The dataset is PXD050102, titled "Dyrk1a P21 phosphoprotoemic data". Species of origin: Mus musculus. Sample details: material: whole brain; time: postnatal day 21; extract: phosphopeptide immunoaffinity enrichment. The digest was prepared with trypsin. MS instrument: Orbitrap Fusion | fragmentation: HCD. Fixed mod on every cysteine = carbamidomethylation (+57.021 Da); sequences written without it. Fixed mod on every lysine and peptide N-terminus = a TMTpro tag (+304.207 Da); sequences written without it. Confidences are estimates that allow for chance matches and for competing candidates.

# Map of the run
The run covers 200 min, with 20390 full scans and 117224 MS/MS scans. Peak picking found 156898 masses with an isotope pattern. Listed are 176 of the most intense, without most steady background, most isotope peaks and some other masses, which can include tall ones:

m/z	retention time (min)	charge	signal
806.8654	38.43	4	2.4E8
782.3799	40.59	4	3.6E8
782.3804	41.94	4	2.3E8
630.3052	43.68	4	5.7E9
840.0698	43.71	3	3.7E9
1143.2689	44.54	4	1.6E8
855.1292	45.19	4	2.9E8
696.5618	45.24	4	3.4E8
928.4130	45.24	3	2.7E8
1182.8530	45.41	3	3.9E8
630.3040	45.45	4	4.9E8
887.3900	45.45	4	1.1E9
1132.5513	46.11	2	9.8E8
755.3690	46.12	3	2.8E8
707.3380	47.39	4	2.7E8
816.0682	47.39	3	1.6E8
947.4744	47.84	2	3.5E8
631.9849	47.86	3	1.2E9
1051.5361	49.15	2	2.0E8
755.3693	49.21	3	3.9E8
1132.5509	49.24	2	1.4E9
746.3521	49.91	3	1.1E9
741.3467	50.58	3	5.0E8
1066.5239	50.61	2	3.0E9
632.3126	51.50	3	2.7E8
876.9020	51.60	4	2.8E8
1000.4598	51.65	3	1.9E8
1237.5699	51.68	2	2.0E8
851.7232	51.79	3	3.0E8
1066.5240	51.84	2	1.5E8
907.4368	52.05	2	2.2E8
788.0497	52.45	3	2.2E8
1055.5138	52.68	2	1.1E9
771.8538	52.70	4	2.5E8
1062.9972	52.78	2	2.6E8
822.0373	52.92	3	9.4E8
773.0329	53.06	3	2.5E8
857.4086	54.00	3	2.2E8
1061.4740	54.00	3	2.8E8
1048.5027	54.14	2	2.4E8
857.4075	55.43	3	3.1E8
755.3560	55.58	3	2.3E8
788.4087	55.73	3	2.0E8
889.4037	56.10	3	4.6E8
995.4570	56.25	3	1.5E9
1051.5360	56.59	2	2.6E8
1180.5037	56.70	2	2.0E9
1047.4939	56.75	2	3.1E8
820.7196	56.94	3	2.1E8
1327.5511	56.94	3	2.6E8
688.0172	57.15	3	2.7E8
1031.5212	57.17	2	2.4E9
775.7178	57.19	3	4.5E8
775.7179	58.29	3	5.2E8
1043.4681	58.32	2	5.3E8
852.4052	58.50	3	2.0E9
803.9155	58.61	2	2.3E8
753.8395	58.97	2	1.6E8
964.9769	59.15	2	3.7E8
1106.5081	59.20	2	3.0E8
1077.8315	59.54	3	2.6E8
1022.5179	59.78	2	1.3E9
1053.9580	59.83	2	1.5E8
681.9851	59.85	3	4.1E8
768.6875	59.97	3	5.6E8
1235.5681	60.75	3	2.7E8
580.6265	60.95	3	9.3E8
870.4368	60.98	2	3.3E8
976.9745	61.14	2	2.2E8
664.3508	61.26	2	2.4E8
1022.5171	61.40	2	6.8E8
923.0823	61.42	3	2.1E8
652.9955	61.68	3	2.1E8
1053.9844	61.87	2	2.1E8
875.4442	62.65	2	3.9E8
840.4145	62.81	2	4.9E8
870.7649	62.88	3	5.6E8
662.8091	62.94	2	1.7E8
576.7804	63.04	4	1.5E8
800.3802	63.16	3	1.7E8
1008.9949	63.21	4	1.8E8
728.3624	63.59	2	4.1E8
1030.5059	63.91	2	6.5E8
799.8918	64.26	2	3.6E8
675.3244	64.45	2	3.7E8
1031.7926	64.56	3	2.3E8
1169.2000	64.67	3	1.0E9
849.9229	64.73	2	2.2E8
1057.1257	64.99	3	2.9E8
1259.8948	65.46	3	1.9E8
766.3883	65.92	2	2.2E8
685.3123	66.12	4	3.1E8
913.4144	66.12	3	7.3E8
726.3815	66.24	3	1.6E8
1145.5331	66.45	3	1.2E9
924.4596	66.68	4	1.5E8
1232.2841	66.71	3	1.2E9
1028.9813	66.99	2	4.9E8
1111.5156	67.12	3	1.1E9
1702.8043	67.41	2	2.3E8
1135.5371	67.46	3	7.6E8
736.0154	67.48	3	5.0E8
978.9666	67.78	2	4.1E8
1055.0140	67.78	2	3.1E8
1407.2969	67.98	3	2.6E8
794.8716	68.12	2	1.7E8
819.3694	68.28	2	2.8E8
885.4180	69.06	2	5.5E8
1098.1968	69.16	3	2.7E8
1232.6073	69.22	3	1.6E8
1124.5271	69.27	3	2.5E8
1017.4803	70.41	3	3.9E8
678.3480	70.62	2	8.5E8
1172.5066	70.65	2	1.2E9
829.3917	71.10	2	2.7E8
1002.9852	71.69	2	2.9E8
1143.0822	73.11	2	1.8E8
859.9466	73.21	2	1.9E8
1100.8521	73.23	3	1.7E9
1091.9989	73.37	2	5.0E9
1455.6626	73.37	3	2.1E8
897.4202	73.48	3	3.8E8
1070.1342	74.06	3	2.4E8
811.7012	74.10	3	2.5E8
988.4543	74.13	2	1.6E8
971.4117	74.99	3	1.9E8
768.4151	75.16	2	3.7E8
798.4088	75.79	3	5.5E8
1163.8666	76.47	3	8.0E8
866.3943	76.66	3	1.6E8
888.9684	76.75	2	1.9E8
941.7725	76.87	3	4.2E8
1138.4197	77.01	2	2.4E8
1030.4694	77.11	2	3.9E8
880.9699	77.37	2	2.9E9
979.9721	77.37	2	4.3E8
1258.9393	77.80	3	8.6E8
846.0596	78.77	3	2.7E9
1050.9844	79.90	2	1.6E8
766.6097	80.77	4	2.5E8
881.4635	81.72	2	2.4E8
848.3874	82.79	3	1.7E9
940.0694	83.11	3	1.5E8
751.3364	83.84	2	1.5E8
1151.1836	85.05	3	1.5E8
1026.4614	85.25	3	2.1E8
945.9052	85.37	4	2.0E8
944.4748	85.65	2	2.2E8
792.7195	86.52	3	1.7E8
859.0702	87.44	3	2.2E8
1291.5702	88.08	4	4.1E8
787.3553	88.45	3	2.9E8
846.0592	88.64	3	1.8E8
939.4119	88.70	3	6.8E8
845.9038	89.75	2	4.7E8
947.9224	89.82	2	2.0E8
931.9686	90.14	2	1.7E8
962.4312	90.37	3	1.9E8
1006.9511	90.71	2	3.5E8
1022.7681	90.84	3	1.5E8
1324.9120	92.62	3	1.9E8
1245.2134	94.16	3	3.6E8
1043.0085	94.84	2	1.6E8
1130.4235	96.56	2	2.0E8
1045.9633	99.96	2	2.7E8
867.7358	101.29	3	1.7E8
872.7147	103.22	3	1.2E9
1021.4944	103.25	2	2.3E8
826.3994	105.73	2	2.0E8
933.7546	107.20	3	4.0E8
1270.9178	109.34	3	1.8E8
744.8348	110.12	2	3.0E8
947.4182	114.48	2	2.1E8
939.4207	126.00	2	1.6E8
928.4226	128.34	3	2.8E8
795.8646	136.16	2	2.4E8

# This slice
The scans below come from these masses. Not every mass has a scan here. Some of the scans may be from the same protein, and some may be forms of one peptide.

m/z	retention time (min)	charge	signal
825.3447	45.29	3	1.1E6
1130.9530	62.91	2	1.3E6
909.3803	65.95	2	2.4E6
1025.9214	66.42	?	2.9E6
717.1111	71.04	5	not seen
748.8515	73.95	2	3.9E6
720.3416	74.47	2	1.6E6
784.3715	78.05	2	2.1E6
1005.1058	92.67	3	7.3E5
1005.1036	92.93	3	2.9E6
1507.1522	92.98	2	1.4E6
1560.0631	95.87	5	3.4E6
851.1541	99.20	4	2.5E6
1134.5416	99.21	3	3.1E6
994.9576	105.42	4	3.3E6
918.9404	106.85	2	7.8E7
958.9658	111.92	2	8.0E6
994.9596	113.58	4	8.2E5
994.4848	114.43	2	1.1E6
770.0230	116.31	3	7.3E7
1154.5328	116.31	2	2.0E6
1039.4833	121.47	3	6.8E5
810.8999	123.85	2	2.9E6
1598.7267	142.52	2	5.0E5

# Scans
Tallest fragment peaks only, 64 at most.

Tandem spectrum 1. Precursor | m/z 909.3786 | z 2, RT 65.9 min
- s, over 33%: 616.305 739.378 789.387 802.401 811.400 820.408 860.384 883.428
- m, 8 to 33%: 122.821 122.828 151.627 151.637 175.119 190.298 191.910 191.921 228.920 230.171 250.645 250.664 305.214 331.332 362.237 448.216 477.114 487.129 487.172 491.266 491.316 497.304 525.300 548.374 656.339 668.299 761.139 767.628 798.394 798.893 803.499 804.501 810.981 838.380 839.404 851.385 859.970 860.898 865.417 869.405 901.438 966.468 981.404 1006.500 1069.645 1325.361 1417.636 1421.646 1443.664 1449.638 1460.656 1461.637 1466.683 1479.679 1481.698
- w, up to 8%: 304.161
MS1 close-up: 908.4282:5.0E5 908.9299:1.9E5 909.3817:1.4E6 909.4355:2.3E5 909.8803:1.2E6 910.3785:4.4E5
Match: GYMT(ph)PTS(ph)PAGSER
P(correct): 0.95
Alternative assignments: GYMT(ph)PT(ph)SPAGSER (prob. 0.05)
Source protein: Protein bassoon (Bsn, O88737)
Ions assigned under the best match: [(175.119, "y1"), (304.161, "y2"), (448.216, "y4"), (616.305, "y6"), (981.404, "y9"), (362.237, "b1"), (525.300, "b2"), (656.339, "b3"), (883.428, "y9-98"), (739.378, "b4-98"), (497.304, "a2"), (860.384, "prec-98^2+"), (305.214, "tag ion")]

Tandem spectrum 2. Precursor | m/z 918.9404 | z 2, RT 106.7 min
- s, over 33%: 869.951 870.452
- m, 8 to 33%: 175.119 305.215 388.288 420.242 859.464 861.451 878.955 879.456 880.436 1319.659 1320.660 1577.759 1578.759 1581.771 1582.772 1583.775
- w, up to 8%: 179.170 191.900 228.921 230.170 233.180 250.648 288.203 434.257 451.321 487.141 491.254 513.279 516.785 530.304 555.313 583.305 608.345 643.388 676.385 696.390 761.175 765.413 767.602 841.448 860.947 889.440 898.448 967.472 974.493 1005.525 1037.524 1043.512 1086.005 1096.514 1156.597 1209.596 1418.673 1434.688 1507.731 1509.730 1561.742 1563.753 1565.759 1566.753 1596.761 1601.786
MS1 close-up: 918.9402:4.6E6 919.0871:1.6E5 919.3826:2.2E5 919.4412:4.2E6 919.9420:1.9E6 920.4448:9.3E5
Match: DYLS(ph)DSELNQLR
P(correct): 0.98
Alternative assignments: nothing close
Source protein: Protein bassoon (Bsn, O88737)
Ions assigned: [(175.119, "y1"), (288.203, "y2"), (530.304, "y4"), (643.388, "y5"), (859.464, "y7"), (974.493, "y8"), (420.242, "b1"), (583.305, "b2"), (696.390, "b3"), (513.279, "y4-17"), (841.448, "y7-18"), (1043.512, "y9-98"), (1156.597, "y10-98"), (1319.659, "y11-98"), (765.413, "b4-98"), (880.436, "b5-98"), (967.472, "b6-98"), (1096.514, "b7-98"), (1209.596, "b8-98"), (555.313, "a2"), (869.951, "prec-98^2+"), (305.215, "tag ion"), (870.452, "prec-98^2+ 13C"), (1320.660, "y11-98 13C")]

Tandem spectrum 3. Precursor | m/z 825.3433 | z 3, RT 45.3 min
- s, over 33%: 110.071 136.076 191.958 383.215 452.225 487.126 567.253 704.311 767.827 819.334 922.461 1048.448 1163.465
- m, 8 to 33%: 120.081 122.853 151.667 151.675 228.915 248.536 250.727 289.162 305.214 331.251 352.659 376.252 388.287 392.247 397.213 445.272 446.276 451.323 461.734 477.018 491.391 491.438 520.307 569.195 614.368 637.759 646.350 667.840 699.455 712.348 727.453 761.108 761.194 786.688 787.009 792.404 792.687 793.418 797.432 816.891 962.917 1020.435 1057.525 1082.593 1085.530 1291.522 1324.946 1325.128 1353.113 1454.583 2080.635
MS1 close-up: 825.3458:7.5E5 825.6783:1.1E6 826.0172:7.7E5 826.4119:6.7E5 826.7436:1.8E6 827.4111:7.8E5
Match: SQGS(ph)FEYQDTQDHDYGGR
P(correct): 0.98
Alternative assignments: nothing close
Source protein: Protein bassoon (Bsn, O88737)
Ions assigned: [(289.162, "y3"), (452.225, "y4"), (567.253, "y5"), (704.311, "y6"), (352.659, "y6^2+"), (819.334, "y7"), (1048.448, "y9"), (1163.465, "y10"), (1291.522, "y11"), (1454.583, "y12"), (392.247, "b1"), (520.307, "b2"), (1020.435, "b6"), (637.759, "y11-17^2+"), (646.350, "b4-98"), (793.418, "b5-98"), (922.461, "b6-98"), (1085.530, "b7-98"), (962.917, "b14-98^2+"), (792.687, "prec-98^3+"), (110.071, "imm. H"), (120.081, "imm. F"), (136.076, "imm. Y"), (305.214, "tag ion")]

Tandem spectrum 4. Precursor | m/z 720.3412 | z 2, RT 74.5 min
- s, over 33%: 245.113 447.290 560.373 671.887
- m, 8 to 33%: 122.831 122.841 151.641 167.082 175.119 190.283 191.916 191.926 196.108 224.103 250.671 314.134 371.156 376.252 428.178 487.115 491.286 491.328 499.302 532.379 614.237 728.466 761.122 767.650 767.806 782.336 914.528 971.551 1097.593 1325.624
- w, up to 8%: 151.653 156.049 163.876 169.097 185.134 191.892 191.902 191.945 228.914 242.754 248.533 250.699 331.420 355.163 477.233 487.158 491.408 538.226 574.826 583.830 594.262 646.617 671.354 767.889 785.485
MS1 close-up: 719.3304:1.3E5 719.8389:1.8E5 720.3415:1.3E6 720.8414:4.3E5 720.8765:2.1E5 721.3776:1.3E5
Match: AALPAGEGGS(ph)PE
P(correct): 0.99
Alternative assignments: nothing close
Source protein: Amphiphysin (Amph, Q7TQF7)
Ions assigned: [(245.113, "y2"), (376.252, "b1"), (447.290, "b2"), (560.373, "b3"), (728.466, "b5"), (785.485, "b6"), (914.528, "b7"), (971.551, "b8"), (314.134, "y3-98"), (371.156, "y4-98"), (428.178, "y5-98"), (614.237, "y7-98"), (782.336, "y9-98"), (1097.593, "b10-98"), (532.379, "a3"), (671.354, "prec-98^2+"), (169.097, "internal-PA"), (355.163, "internal-PAGE")]

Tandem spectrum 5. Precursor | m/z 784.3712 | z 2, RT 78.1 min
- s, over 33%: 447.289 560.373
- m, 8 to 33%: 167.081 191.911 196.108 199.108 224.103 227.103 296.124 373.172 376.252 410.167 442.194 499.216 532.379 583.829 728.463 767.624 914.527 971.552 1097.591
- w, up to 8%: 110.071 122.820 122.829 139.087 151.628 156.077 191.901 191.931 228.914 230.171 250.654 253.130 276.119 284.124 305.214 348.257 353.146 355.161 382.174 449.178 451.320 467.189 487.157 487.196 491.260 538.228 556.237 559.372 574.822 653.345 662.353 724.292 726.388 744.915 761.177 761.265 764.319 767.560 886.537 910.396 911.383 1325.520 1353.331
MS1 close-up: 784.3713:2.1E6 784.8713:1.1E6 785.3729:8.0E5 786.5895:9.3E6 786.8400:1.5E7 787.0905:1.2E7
Against scan 4, the neutral mass is about 128.06 Da heavier. Recurring here: that scan's b1, b2, b3, b5, b7 and b8. Moved by the same mass: that scan's y2 to 373.172 (y4 here).
Match: AALPAGEGGS(ph)PEGA
P(correct): 0.99
Alternative assignments: nothing close
Source protein: Amphiphysin (Amph, Q7TQF7)
Ions assigned: [(276.119, "y3"), (373.172, "y4"), (376.252, "b1"), (447.289, "b2"), (560.373, "b3"), (728.463, "b5"), (914.527, "b7"), (971.552, "b8"), (355.161, "y4-18"), (442.194, "y5-98"), (499.216, "y6-98"), (556.237, "y7-98"), (910.396, "y11-98"), (1097.591, "b10-98"), (348.257, "a1"), (532.379, "a3"), (886.537, "a7"), (199.108, "internal-PE-28"), (227.103, "internal-PE"), (284.124, "internal-PEG"), (305.214, "tag ion")]

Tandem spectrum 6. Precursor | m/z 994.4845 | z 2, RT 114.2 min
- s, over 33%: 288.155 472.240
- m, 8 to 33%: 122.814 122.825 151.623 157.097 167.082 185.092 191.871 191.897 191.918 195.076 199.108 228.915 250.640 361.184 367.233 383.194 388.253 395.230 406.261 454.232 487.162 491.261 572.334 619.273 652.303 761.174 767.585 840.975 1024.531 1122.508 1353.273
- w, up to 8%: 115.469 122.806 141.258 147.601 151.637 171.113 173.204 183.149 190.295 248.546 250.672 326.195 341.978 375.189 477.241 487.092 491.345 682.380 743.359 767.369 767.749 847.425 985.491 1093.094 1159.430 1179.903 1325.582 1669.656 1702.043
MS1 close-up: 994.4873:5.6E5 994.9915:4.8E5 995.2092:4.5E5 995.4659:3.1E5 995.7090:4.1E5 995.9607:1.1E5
Match: TPS(ph)PPEEPSPLPSPTA
P(correct): 0.95
Alternative assignments: nothing close
Source protein: Amphiphysin (Amph, Q7TQF7)
Ions assigned: [(288.155, "y3"), (375.189, "y4"), (472.240, "y5"), (682.380, "y7"), (406.261, "b1"), (767.369, "b4"), (1122.508, "b7"), (454.232, "y5-18"), (572.334, "b3-98"), (652.303, "b3-18"), (1024.531, "b7-98"), (383.194, "internal-PSPT"), (395.230, "internal-PSPL")]

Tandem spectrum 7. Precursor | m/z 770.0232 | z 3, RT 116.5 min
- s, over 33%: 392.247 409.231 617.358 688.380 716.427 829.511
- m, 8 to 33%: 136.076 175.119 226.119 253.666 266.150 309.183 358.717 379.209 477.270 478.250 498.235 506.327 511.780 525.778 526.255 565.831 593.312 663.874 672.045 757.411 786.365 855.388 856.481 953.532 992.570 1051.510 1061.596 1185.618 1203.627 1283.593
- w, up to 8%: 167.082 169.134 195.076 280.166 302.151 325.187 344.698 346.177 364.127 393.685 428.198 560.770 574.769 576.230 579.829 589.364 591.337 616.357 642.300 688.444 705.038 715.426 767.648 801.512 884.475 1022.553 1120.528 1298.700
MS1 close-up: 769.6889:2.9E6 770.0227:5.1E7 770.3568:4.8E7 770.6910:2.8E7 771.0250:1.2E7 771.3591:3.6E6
Match: SPQVLYS(ph)PVS(ph)PLS(ph)PHR
P(correct): 0.99
Alternative assignments: nothing close
Source protein: Protein bassoon (Bsn, O88737)
Ions assigned: [(175.119, "y1"), (409.231, "y3"), (576.230, "y4"), (786.365, "y6"), (393.685, "y6^2+"), (392.247, "b1"), (617.358, "b3"), (716.427, "b4"), (829.511, "b5"), (992.570, "b6"), (478.250, "y4-98"), (591.337, "y5-98"), (344.698, "y6-98^2+"), (855.388, "y7-98"), (428.198, "y7-98^2+"), (1051.510, "y9-98"), (526.255, "y9-98^2+"), (1061.596, "b7-98"), (589.364, "a3"), (801.512, "a5"), (226.119, "internal-PQ"), (325.187, "internal-PQV"), (364.127, "internal-S(ph)PV"), (136.076, "imm. Y")]

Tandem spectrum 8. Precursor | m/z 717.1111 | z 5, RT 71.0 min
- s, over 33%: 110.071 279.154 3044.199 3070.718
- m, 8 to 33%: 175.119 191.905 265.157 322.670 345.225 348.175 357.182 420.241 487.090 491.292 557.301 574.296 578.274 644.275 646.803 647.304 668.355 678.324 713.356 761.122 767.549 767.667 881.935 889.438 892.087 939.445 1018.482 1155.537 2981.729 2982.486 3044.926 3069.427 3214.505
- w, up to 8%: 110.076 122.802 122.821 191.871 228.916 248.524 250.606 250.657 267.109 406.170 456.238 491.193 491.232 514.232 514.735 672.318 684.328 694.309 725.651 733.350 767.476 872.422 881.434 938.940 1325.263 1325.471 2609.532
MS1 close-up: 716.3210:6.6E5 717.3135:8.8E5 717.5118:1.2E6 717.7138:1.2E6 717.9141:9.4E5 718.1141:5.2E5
Match: DHSS(ph)PFYS(ph)PSHNGLLADHHESLDNDVAR
P(correct): 0.80
Alternative assignments: DHSS(ph)PFY(ph)SPSHNGLLADHHESLDNDVAR (prob. 0.10)
Source protein: PALM2-AKAP2 fusion protein (Pakap, O54931)
Ions assigned under the best match: [(175.119, "y1"), (345.225, "y3"), (574.296, "y5"), (889.438, "y8"), (1018.482, "y9"), (1155.537, "y10"), (578.274, "y10^2+"), (646.803, "y11^2+"), (881.434, "y16^2+"), (420.241, "b1"), (557.301, "b2"), (279.154, "b2^2+"), (322.670, "b3^2+"), (406.170, "b4^2+"), (725.651, "b16^3+"), (713.356, "b4-98"), (357.182, "b4-98^2+"), (644.275, "b8-98^2+"), (267.109, "internal-HE"), (110.071, "imm. H"), (647.304, "y11^2+ 13C"), (881.935, "y16^2+ 13C")]

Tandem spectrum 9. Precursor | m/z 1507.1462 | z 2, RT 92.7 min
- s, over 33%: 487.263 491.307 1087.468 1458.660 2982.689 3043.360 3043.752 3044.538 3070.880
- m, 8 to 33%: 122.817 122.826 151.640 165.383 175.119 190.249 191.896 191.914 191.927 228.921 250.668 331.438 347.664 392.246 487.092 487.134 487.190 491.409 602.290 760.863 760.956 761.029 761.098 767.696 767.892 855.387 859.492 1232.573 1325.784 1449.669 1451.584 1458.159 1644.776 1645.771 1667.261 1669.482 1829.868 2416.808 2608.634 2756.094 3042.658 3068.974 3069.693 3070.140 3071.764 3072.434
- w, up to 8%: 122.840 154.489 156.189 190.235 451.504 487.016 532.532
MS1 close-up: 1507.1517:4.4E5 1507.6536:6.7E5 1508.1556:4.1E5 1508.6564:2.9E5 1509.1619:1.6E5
Match: SSCSEYS(ph)PSPSLDSEAETLDGGPTR
P(correct): 0.75
Alternative assignments: SSCSEYSPS(ph)PSLDSEAETLDGGPTR (prob. 0.15)
Source protein: Protein bassoon (Bsn, O88737)
Ions assigned under the best match: [(175.119, "y1"), (487.263, "y5"), (602.290, "y6"), (1232.573, "y12"), (1644.776, "y16"), (392.246, "b1"), (855.387, "b5"), (1087.468, "b7-98"), (1458.159, "prec-98^2+"), (1458.660, "prec-98^2+ 13C"), (1645.771, "y16 13C")]

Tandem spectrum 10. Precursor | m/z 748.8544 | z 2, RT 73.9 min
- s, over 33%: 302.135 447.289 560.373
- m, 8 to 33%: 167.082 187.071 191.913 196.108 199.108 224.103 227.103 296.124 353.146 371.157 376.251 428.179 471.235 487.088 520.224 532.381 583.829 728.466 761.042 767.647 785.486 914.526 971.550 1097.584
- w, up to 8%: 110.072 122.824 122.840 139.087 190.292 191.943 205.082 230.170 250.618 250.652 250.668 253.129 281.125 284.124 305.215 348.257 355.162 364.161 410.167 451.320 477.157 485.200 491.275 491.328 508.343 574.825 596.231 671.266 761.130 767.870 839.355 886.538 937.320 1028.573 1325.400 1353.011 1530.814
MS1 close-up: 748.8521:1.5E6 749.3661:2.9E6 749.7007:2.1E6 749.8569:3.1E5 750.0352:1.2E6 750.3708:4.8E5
Compared with scan 4, this peptide measures about 57.03 Da heavier. Recurring here: scan 4's b1, b2, b3, b5, b6, b7 and b8. Shifted by that mass: scan 4's y2 to 302.135 (y3 here).
Match: AALPAGEGGS(ph)PEG
P(correct): 0.99
Alternative assignments: nothing close
Source protein: Amphiphysin (Amph, Q7TQF7)
Ions assigned: [(205.082, "y2"), (302.135, "y3"), (376.251, "b1"), (447.289, "b2"), (560.373, "b3"), (728.466, "b5"), (785.486, "b6"), (914.526, "b7"), (971.550, "b8"), (1028.573, "b9"), (187.071, "y2-18"), (284.124, "y3-18"), (371.157, "y4-98"), (428.179, "y5-98"), (485.200, "y6-98"), (671.266, "y8-98"), (839.355, "y10-98"), (1097.584, "b10-98"), (348.257, "a1"), (532.381, "a3"), (886.538, "a7"), (199.108, "internal-PE-28"), (227.103, "internal-PE"), (355.162, "internal-PAGE"), (305.215, "tag ion")]

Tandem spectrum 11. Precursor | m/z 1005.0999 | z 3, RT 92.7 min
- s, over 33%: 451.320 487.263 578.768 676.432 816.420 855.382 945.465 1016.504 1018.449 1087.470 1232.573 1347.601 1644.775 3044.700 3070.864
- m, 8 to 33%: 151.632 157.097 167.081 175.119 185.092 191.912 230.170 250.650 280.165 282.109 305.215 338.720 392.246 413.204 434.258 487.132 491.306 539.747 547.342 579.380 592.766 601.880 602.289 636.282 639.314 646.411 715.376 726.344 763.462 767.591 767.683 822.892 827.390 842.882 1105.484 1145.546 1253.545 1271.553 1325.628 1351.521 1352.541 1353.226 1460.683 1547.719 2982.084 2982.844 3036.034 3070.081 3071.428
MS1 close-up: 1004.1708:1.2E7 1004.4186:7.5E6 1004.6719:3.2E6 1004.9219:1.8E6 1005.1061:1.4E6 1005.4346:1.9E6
Match: SSCSEYS(ph)PSPSLDSEAETLDGGPTR
P(correct): 0.65
Alternative assignments: SSCSEYSPS(ph)PSLDSEAETLDGGPTR (prob. 0.35)
Source protein: Protein bassoon (Bsn, O88737)
Ions assigned under the best match: [(175.119, "y1"), (487.263, "y5"), (602.289, "y6"), (715.376, "y7"), (816.420, "y8"), (945.465, "y9"), (1016.504, "y10"), (1145.546, "y11"), (1232.573, "y12"), (1347.601, "y13"), (1460.683, "y14"), (1547.719, "y15"), (1644.775, "y16"), (822.892, "y16^2+"), (392.246, "b1"), (639.314, "b3"), (726.344, "b4"), (855.382, "b5"), (1018.449, "b6"), (1087.470, "b7-98"), (1271.553, "b9-98"), (1351.521, "b9-18"), (827.390, "a5"), (157.097, "internal-PS-28"), (167.081, "internal-PS-18"), (185.092, "internal-PS"), (413.204, "internal-PSLD"), (305.215, "tag ion")]

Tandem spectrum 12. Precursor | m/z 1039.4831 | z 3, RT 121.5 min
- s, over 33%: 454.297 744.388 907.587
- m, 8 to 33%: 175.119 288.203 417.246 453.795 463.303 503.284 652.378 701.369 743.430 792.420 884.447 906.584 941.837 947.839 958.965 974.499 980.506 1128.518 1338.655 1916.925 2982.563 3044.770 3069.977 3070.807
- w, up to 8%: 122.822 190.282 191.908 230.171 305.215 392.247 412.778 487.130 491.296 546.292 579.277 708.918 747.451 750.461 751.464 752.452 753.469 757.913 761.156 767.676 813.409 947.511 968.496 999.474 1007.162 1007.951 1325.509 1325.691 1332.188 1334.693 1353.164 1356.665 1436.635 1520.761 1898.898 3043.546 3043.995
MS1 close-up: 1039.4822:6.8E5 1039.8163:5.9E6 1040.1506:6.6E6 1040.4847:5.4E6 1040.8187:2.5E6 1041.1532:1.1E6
Match: SKT(ph)PPSNLS(ph)PIEDAS(ph)PTEELR
P(correct): 0.85
Alternative assignments: SKT(ph)PPS(ph)NLSPIEDAS(ph)PTEELR (prob. 0.15)
Source protein: Protein bassoon (Bsn, O88737)
Ions assigned under the best match: [(175.119, "y1"), (288.203, "y2"), (417.246, "y3"), (546.292, "y4"), (744.388, "y6"), (1436.635, "y12"), (392.247, "b1"), (412.778, "b2^2+"), (503.284, "b3^2+"), (813.409, "y7-98"), (884.447, "y8-98"), (999.474, "y9-98"), (1128.518, "y10-98"), (1338.655, "y12-98"), (907.587, "b3-98"), (454.297, "b3-98^2+"), (305.215, "tag ion")]

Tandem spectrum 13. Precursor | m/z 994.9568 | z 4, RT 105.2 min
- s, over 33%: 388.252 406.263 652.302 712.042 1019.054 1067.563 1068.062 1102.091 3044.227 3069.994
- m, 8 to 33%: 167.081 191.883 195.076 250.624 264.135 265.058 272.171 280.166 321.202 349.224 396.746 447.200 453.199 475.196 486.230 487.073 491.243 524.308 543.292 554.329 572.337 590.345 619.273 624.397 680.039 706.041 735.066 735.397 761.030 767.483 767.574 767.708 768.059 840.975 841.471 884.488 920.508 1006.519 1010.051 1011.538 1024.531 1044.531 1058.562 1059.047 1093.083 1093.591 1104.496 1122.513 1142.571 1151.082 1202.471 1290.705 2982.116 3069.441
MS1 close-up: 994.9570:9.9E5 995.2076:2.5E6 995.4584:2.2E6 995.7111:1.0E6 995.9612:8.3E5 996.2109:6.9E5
Match: T(ph)PS(ph)PPEEPS(ph)PLPS(ph)PTASPNHTLAPASPAPVRPR
P(correct): 0.70
Alternative assignments: T(ph)PS(ph)PPEEPS(ph)PLPSPT(ph)ASPNHTLAPASPAPVRPR (prob. 0.10); T(ph)PS(ph)PPEEPS(ph)PLPSPTAS(ph)PNHTLAPASPAPVRPR (prob. 0.05); something unlisted (prob. 0.15)
Source protein: Amphiphysin (Amph, Q7TQF7)
Ions assigned under the best match: [(272.171, "y2"), (624.397, "y5"), (396.746, "y7^2+"), (524.308, "y10^2+"), (840.975, "y16^2+"), (884.488, "y17^2+"), (1019.054, "y20^2+"), (1151.082, "y22^2+"), (486.230, "b1"), (1202.471, "b7"), (1010.051, "y20-18^2+"), (1102.091, "y22-98^2+"), (1142.571, "y22-17^2+"), (652.302, "b3-98"), (1104.496, "b7-98"), (453.199, "internal-PPEE"), (475.196, "internal-PS(ph)PL"), (841.471, "y16^2+ 13C")]

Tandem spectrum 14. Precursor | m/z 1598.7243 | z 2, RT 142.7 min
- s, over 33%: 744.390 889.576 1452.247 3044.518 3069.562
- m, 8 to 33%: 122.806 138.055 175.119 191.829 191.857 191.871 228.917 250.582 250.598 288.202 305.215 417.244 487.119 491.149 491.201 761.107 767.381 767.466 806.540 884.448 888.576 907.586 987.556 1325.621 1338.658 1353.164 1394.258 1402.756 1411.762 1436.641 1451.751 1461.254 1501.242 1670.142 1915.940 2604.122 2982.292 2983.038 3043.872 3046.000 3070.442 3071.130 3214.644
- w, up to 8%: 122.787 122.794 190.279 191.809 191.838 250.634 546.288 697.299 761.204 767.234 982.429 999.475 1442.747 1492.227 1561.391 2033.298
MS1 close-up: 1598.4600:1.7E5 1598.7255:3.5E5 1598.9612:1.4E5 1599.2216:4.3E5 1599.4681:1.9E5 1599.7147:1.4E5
Against scan 12, the neutral mass is about 80.01 Da heavier. The peaks in common include that scan's y1, y2, y3, y4, y6 and y12.
Match: S(ph)KTPPS(ph)NLS(ph)PIEDAS(ph)PTEELR
P(correct): 0.75
Alternative assignments: S(ph)KT(ph)PPSNLS(ph)PIEDAS(ph)PTEELR (prob. 0.15); SKT(ph)PPS(ph)NLS(ph)PIEDAS(ph)PTEELR (prob. 0.10)
Source protein: Protein bassoon (Bsn, O88737)
Ions assigned under the best match: [(175.119, "y1"), (288.202, "y2"), (417.244, "y3"), (546.288, "y4"), (744.390, "y6"), (982.429, "y8"), (1436.641, "y12"), (884.448, "y8-98"), (999.475, "y9-98"), (1338.658, "y12-98"), (806.540, "b2-98"), (907.586, "b3-98"), (987.556, "b3-18"), (305.215, "tag ion")]

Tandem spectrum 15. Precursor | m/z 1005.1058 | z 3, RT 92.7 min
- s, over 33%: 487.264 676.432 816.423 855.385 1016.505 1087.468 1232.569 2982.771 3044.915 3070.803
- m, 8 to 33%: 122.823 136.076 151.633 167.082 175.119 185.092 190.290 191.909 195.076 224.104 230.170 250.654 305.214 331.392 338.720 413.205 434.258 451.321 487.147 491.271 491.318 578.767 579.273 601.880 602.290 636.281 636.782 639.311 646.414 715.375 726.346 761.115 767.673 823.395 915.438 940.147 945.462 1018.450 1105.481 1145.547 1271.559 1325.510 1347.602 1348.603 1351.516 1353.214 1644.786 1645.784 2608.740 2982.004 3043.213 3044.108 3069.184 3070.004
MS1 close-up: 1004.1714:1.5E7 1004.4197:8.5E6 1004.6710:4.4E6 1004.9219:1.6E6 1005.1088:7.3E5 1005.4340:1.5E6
Match: SSCSEYSPS(ph)PSLDSEAETLDGGPTR
P(correct): 0.85
Alternative assignments: SSCSEYS(ph)PSPSLDSEAETLDGGPTR (prob. 0.10)
Source protein: Protein bassoon (Bsn, O88737)
Ions assigned under the best match: [(175.119, "y1"), (487.264, "y5"), (602.290, "y6"), (715.375, "y7"), (816.423, "y8"), (945.462, "y9"), (1016.505, "y10"), (1145.547, "y11"), (1232.569, "y12"), (1347.602, "y13"), (1644.786, "y16"), (639.311, "b3"), (726.346, "b4"), (855.385, "b5"), (1018.450, "b6"), (1105.481, "b7"), (1087.468, "b7-18"), (1271.559, "b9-98"), (1351.516, "b9-18"), (413.205, "internal-PSLD"), (136.076, "imm. Y"), (305.214, "tag ion"), (1348.603, "y13 13C"), (1645.784, "y16 13C")]

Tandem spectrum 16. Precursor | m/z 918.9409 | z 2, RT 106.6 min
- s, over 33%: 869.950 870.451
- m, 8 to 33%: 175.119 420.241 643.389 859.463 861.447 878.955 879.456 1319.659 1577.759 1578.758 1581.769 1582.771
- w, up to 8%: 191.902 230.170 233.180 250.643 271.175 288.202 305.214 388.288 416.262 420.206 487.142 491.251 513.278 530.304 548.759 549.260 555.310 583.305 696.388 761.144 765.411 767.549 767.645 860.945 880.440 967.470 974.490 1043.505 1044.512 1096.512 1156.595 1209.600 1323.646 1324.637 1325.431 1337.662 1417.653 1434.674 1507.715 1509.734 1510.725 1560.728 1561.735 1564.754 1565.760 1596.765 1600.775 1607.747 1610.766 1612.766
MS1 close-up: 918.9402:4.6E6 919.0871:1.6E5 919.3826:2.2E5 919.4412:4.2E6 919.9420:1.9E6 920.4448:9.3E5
The same precursor as scan 2 and at about the same time. The peaks in common include scan 2's b2, b3, y1, y2, y4, y5, y7 and y8.
Match: DYLS(ph)DSELNQLR
P(correct): 0.99
Alternative assignments: nothing close
Source protein: Protein bassoon (Bsn, O88737)
Ions assigned: [(175.119, "y1"), (288.202, "y2"), (416.262, "y3"), (530.304, "y4"), (643.389, "y5"), (859.463, "y7"), (974.490, "y8"), (420.241, "b1"), (583.305, "b2"), (696.388, "b3"), (271.175, "y2-17"), (513.278, "y4-17"), (1043.505, "y9-98"), (1156.595, "y10-98"), (1319.659, "y11-98"), (765.411, "b4-98"), (880.440, "b5-98"), (967.470, "b6-98"), (1096.512, "b7-98"), (1209.600, "b8-98"), (1323.646, "b9-98"), (555.310, "a2"), (869.950, "prec-98^2+"), (305.214, "tag ion"), (870.451, "prec-98^2+ 13C"), (1044.512, "y9-98 13C")]

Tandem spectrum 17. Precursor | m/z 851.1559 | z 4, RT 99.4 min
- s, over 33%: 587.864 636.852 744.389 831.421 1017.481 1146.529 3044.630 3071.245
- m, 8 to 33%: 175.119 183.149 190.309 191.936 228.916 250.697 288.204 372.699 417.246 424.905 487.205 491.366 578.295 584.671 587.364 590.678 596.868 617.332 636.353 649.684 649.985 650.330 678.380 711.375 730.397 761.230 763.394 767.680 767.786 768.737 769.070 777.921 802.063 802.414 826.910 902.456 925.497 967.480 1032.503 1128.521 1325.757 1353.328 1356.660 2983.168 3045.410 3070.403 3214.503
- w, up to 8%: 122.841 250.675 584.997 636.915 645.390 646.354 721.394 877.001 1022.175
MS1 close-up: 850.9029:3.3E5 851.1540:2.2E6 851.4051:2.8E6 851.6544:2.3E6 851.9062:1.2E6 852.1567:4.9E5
Match: ERSKT(ph)PPS(ph)NLS(ph)PIEDASPTEELR
P(correct): 0.45
Alternative assignments: ERS(ph)KT(ph)PPSNLS(ph)PIEDASPTEELR (prob. 0.30); ERS(ph)KTPPS(ph)NLS(ph)PIEDASPTEELR (prob. 0.15)
Source protein: Protein bassoon (Bsn, O88737)
Ions assigned under the best match: [(175.119, "y1"), (288.204, "y2"), (417.246, "y3"), (744.389, "y6"), (372.699, "y6^2+"), (831.421, "y7"), (902.456, "y8"), (1017.481, "y9"), (1146.529, "y10"), (1356.660, "y12"), (826.910, "y15-98^2+"), (596.868, "b5-98^2+"), (636.852, "b5-18^2+"), (645.390, "b6-98^2+"), (711.375, "internal-KT(ph)P")]

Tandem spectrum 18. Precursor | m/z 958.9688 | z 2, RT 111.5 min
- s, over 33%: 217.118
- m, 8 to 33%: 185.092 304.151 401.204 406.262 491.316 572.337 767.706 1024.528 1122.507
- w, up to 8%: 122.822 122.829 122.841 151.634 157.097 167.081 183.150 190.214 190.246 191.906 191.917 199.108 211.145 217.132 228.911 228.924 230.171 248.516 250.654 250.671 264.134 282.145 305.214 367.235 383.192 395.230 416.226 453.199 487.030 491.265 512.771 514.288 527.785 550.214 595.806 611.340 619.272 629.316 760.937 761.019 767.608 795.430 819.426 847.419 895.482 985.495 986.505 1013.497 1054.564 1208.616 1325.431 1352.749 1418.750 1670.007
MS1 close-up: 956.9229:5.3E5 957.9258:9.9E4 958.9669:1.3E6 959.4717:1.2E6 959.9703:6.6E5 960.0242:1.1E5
Against scan 6, this peptide measures about 71.03 Da lighter. Recurring here: that scan's b1 and b7. Moved by the same mass: that scan's y3 to 217.118 (y2 here), y4 to 304.151 (y3 here), y5 to 401.204 (y4 here), y7 to 611.340 (y6 here).
Match: TPS(ph)PPEEPSPLPSPT
P(correct): 0.99
Alternative assignments: nothing close
Source protein: Amphiphysin (Amph, Q7TQF7)
Ions assigned: [(217.118, "y2"), (304.151, "y3"), (401.204, "y4"), (514.288, "y5"), (611.340, "y6"), (795.430, "y8"), (406.262, "b1"), (1122.507, "b7"), (199.108, "y2-18"), (383.192, "y4-18"), (572.337, "b3-98"), (895.482, "b6-98"), (1024.528, "b7-98"), (1208.616, "b9-98"), (1418.750, "b11-98"), (157.097, "internal-PS-28"), (167.081, "internal-PS-18"), (183.150, "internal-PL-28"), (185.092, "internal-PS"), (211.145, "internal-PL"), (264.134, "internal-PSP-18"), (282.145, "internal-PSP"), (395.230, "internal-PSPL"), (453.199, "internal-PPEE"), (305.214, "tag ion")]

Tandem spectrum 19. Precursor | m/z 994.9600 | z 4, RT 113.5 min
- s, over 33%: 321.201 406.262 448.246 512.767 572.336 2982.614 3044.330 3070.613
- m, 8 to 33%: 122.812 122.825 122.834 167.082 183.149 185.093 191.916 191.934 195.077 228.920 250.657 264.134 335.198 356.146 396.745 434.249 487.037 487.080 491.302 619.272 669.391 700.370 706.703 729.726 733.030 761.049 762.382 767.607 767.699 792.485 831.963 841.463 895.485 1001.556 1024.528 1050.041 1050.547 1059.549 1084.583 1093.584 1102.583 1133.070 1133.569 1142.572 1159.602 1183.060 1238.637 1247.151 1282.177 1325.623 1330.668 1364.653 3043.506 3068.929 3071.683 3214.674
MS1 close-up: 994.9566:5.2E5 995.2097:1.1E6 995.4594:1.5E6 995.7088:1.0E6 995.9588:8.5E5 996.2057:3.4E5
Match: TPS(ph)PPEEPS(ph)PLPSPTAS(ph)PNHTLAPAS(ph)PAPVRPR
P(correct): 0.45
Alternative assignments: TPS(ph)PPEEPSPLPS(ph)PTAS(ph)PNHTLAPAS(ph)PAPVRPR (prob. 0.15); TPS(ph)PPEEPS(ph)PLPS(ph)PTASPNHTLAPAS(ph)PAPVRPR (prob. 0.10); TPS(ph)PPEEPS(ph)PLPSPT(ph)ASPNHTLAPAS(ph)PAPVRPR (prob. 0.05); something unlisted (prob. 0.25)
Source protein: Amphiphysin (Amph, Q7TQF7), if the peptide is right
Ions assigned under the best match: [(792.485, "y7"), (396.745, "y7^2+"), (733.030, "y20^3+"), (406.262, "b1"), (831.963, "y16-98^2+"), (1050.041, "y20-98^2+"), (1247.151, "y24-98^2+"), (572.336, "b3-98"), (669.391, "b4-98"), (895.485, "b6-98"), (1024.528, "b7-98"), (1050.547, "y20-98^2+ 13C")]

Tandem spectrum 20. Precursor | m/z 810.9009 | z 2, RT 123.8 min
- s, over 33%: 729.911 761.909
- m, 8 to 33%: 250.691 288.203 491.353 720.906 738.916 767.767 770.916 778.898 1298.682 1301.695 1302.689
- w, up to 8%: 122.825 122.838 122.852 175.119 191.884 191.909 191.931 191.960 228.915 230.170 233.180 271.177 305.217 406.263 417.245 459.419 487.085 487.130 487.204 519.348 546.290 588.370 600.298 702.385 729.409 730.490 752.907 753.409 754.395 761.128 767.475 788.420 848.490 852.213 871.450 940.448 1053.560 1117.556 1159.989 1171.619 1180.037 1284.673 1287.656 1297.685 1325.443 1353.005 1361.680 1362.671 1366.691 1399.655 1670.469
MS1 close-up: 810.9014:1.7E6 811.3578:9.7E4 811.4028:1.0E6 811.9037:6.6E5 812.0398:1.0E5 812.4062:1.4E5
Match: TLS(ph)M(ox)IEEEIR
P(correct): 0.99
Alternative assignments: nothing close
Source protein: PALM2-AKAP2 fusion protein (Pakap, O54931)
Ions assigned: [(175.119, "y1"), (288.203, "y2"), (417.245, "y3"), (546.290, "y4"), (788.420, "y6"), (406.263, "b1"), (519.348, "b2"), (271.177, "y2-17"), (871.450, "y7-64"), (1117.556, "y9-98"), (588.370, "b3-98"), (848.490, "b5-98"), (491.353, "a2"), (761.909, "prec-98^2+"), (778.898, "prec-64^2+"), (305.217, "tag ion")]

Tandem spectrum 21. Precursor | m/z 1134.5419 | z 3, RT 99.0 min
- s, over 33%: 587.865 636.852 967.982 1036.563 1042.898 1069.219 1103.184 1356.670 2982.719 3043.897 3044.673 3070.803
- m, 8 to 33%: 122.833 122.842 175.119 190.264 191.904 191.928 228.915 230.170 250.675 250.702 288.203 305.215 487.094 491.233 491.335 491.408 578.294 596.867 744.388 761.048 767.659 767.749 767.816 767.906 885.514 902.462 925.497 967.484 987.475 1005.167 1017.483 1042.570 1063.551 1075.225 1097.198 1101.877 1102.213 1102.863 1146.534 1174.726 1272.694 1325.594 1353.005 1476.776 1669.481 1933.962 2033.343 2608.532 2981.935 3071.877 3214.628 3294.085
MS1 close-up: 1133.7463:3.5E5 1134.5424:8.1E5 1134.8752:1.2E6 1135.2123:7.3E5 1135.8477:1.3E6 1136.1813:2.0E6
Compared with scan 12, the neutral mass is about 285.18 Da heavier. The peaks in common include that scan's y1, y2 and y6.
Match: ERS(ph)KT(ph)PPSNLS(ph)PIEDASPTEELR
P(correct): 0.75
Alternative assignments: ERS(ph)KT(ph)PPS(ph)NLSPIEDASPTEELR (prob. 0.10)
Source protein: Protein bassoon (Bsn, O88737)
Ions assigned under the best match: [(175.119, "y1"), (288.203, "y2"), (744.388, "y6"), (902.462, "y8"), (1017.483, "y9"), (1146.534, "y10"), (1356.670, "y12"), (1933.962, "y18-98"), (967.484, "y18-98^2+"), (1272.694, "b5-98"), (636.852, "b5-98^2+"), (1101.877, "prec-98^3+"), (305.215, "tag ion"), (967.982, "y18-98^2+ 13C"), (1102.213, "prec-98^3+ 13C")]

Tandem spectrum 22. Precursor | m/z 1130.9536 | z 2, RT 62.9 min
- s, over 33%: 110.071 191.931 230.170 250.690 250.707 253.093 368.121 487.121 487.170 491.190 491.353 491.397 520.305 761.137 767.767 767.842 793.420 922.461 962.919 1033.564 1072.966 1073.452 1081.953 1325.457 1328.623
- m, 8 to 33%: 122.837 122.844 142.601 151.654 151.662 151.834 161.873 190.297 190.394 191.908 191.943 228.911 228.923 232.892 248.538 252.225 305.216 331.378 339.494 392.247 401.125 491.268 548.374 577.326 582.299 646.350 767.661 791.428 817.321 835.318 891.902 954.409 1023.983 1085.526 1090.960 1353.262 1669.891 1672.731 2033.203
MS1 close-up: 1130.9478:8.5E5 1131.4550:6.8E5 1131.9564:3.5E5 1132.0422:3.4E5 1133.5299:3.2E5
Against scan 3, this peptide measures about 213.12 Da lighter. Recurring here: scan 3's b1 and b2. Shifted by that mass: scan 3's y6 to 491.190 (y4 here), y9 to 835.318 (y7 here).
Match: SQGS(ph)FEYQDTQDHDYG
P(correct): 0.99
Alternative assignments: nothing close
Source protein: Protein bassoon (Bsn, O88737)
Ions assigned: [(491.190, "y4"), (835.318, "y7"), (392.247, "b1"), (520.305, "b2"), (577.326, "b3"), (817.321, "y7-18"), (646.350, "b4-98"), (793.420, "b5-98"), (922.461, "b6-98"), (1085.526, "b7-98"), (1328.623, "b9-98"), (1672.731, "b12-98"), (962.919, "b14-98^2+"), (1081.953, "prec-98^2+"), (368.121, "internal-DHD"), (110.071, "imm. H"), (305.216, "tag ion")]

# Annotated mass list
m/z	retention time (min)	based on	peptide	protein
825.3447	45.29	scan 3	SQGS(ph)FEYQDTQDHDYGGR	Bsn
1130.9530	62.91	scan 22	SQGS(ph)FEYQDTQDHDYG	Bsn
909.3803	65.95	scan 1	GYMT(ph)PTS(ph)PAGSER (site uncertain)	Bsn
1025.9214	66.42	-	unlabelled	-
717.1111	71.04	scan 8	DHSS(ph)PFYS(ph)PSHNGLLADHHESLDNDVAR (site uncertain)	Pakap
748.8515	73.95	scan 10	AALPAGEGGS(ph)PEG	Amph
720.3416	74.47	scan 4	AALPAGEGGS(ph)PE	Amph
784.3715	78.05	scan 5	AALPAGEGGS(ph)PEGA	Amph
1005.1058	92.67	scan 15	SSCSEYSPS(ph)PSLDSEAETLDGGPTR (site uncertain)	Bsn
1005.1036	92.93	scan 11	SSCSEYS(ph)PSPSLDSEAETLDGGPTR (site uncertain)	Bsn
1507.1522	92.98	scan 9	SSCSEYS(ph)PSPSLDSEAETLDGGPTR (site uncertain)	Bsn
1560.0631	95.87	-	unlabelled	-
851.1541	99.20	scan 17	ERSKT(ph)PPS(ph)NLS(ph)PIEDASPTEELR (site uncertain)	Bsn
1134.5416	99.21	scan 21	ERS(ph)KT(ph)PPSNLS(ph)PIEDASPTEELR (site uncertain)	Bsn
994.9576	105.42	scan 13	T(ph)PS(ph)PPEEPS(ph)PLPS(ph)PTASPNHTLAPASPAPVRPR (site uncertain)	Amph
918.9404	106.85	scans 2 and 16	DYLS(ph)DSELNQLR	Bsn
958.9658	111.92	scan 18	TPS(ph)PPEEPSPLPSPT	Amph
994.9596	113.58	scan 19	TPS(ph)PPEEPS(ph)PLPSPTAS(ph)PNHTLAPAS(ph)PAPVRPR (only a guess)	Amph, if the peptide is right
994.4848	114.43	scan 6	TPS(ph)PPEEPSPLPSPTA	Amph
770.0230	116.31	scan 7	SPQVLYS(ph)PVS(ph)PLS(ph)PHR	Bsn
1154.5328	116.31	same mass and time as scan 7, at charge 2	SPQVLYS(ph)PVS(ph)PLS(ph)PHR	Bsn
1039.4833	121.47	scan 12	SKT(ph)PPSNLS(ph)PIEDAS(ph)PTEELR (site uncertain)	Bsn
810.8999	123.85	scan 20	TLS(ph)M(ox)IEEEIR	Pakap
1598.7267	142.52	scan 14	S(ph)KTPPS(ph)NLS(ph)PIEDAS(ph)PTEELR (site uncertain)	Bsn

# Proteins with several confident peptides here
- Scans 1, 2, 3, 7, 9, 11, 12, 14, 15, 16, 17, 21 and 22: 8 peptides of Protein bassoon (Bsn, O88737). These scans cover residues 1098-1120, 1131-1155, 1233-1250, 1401-1413, 2799-2814 and 3019-3030 of its 3942 residues.
- Scans 4, 5, 6, 10, 13 and 18: 6 peptides of Amphiphysin (Amph, Q7TQF7). These scans cover residues 260-292 and 491-504 of its 686 residues. Scan 19 may belong here too.
- Scans 8 and 20: 2 peptides of PALM2-AKAP2 fusion protein (Pakap, O54931). These scans cover residues 220-247 and 934-943 of its 1089 residues.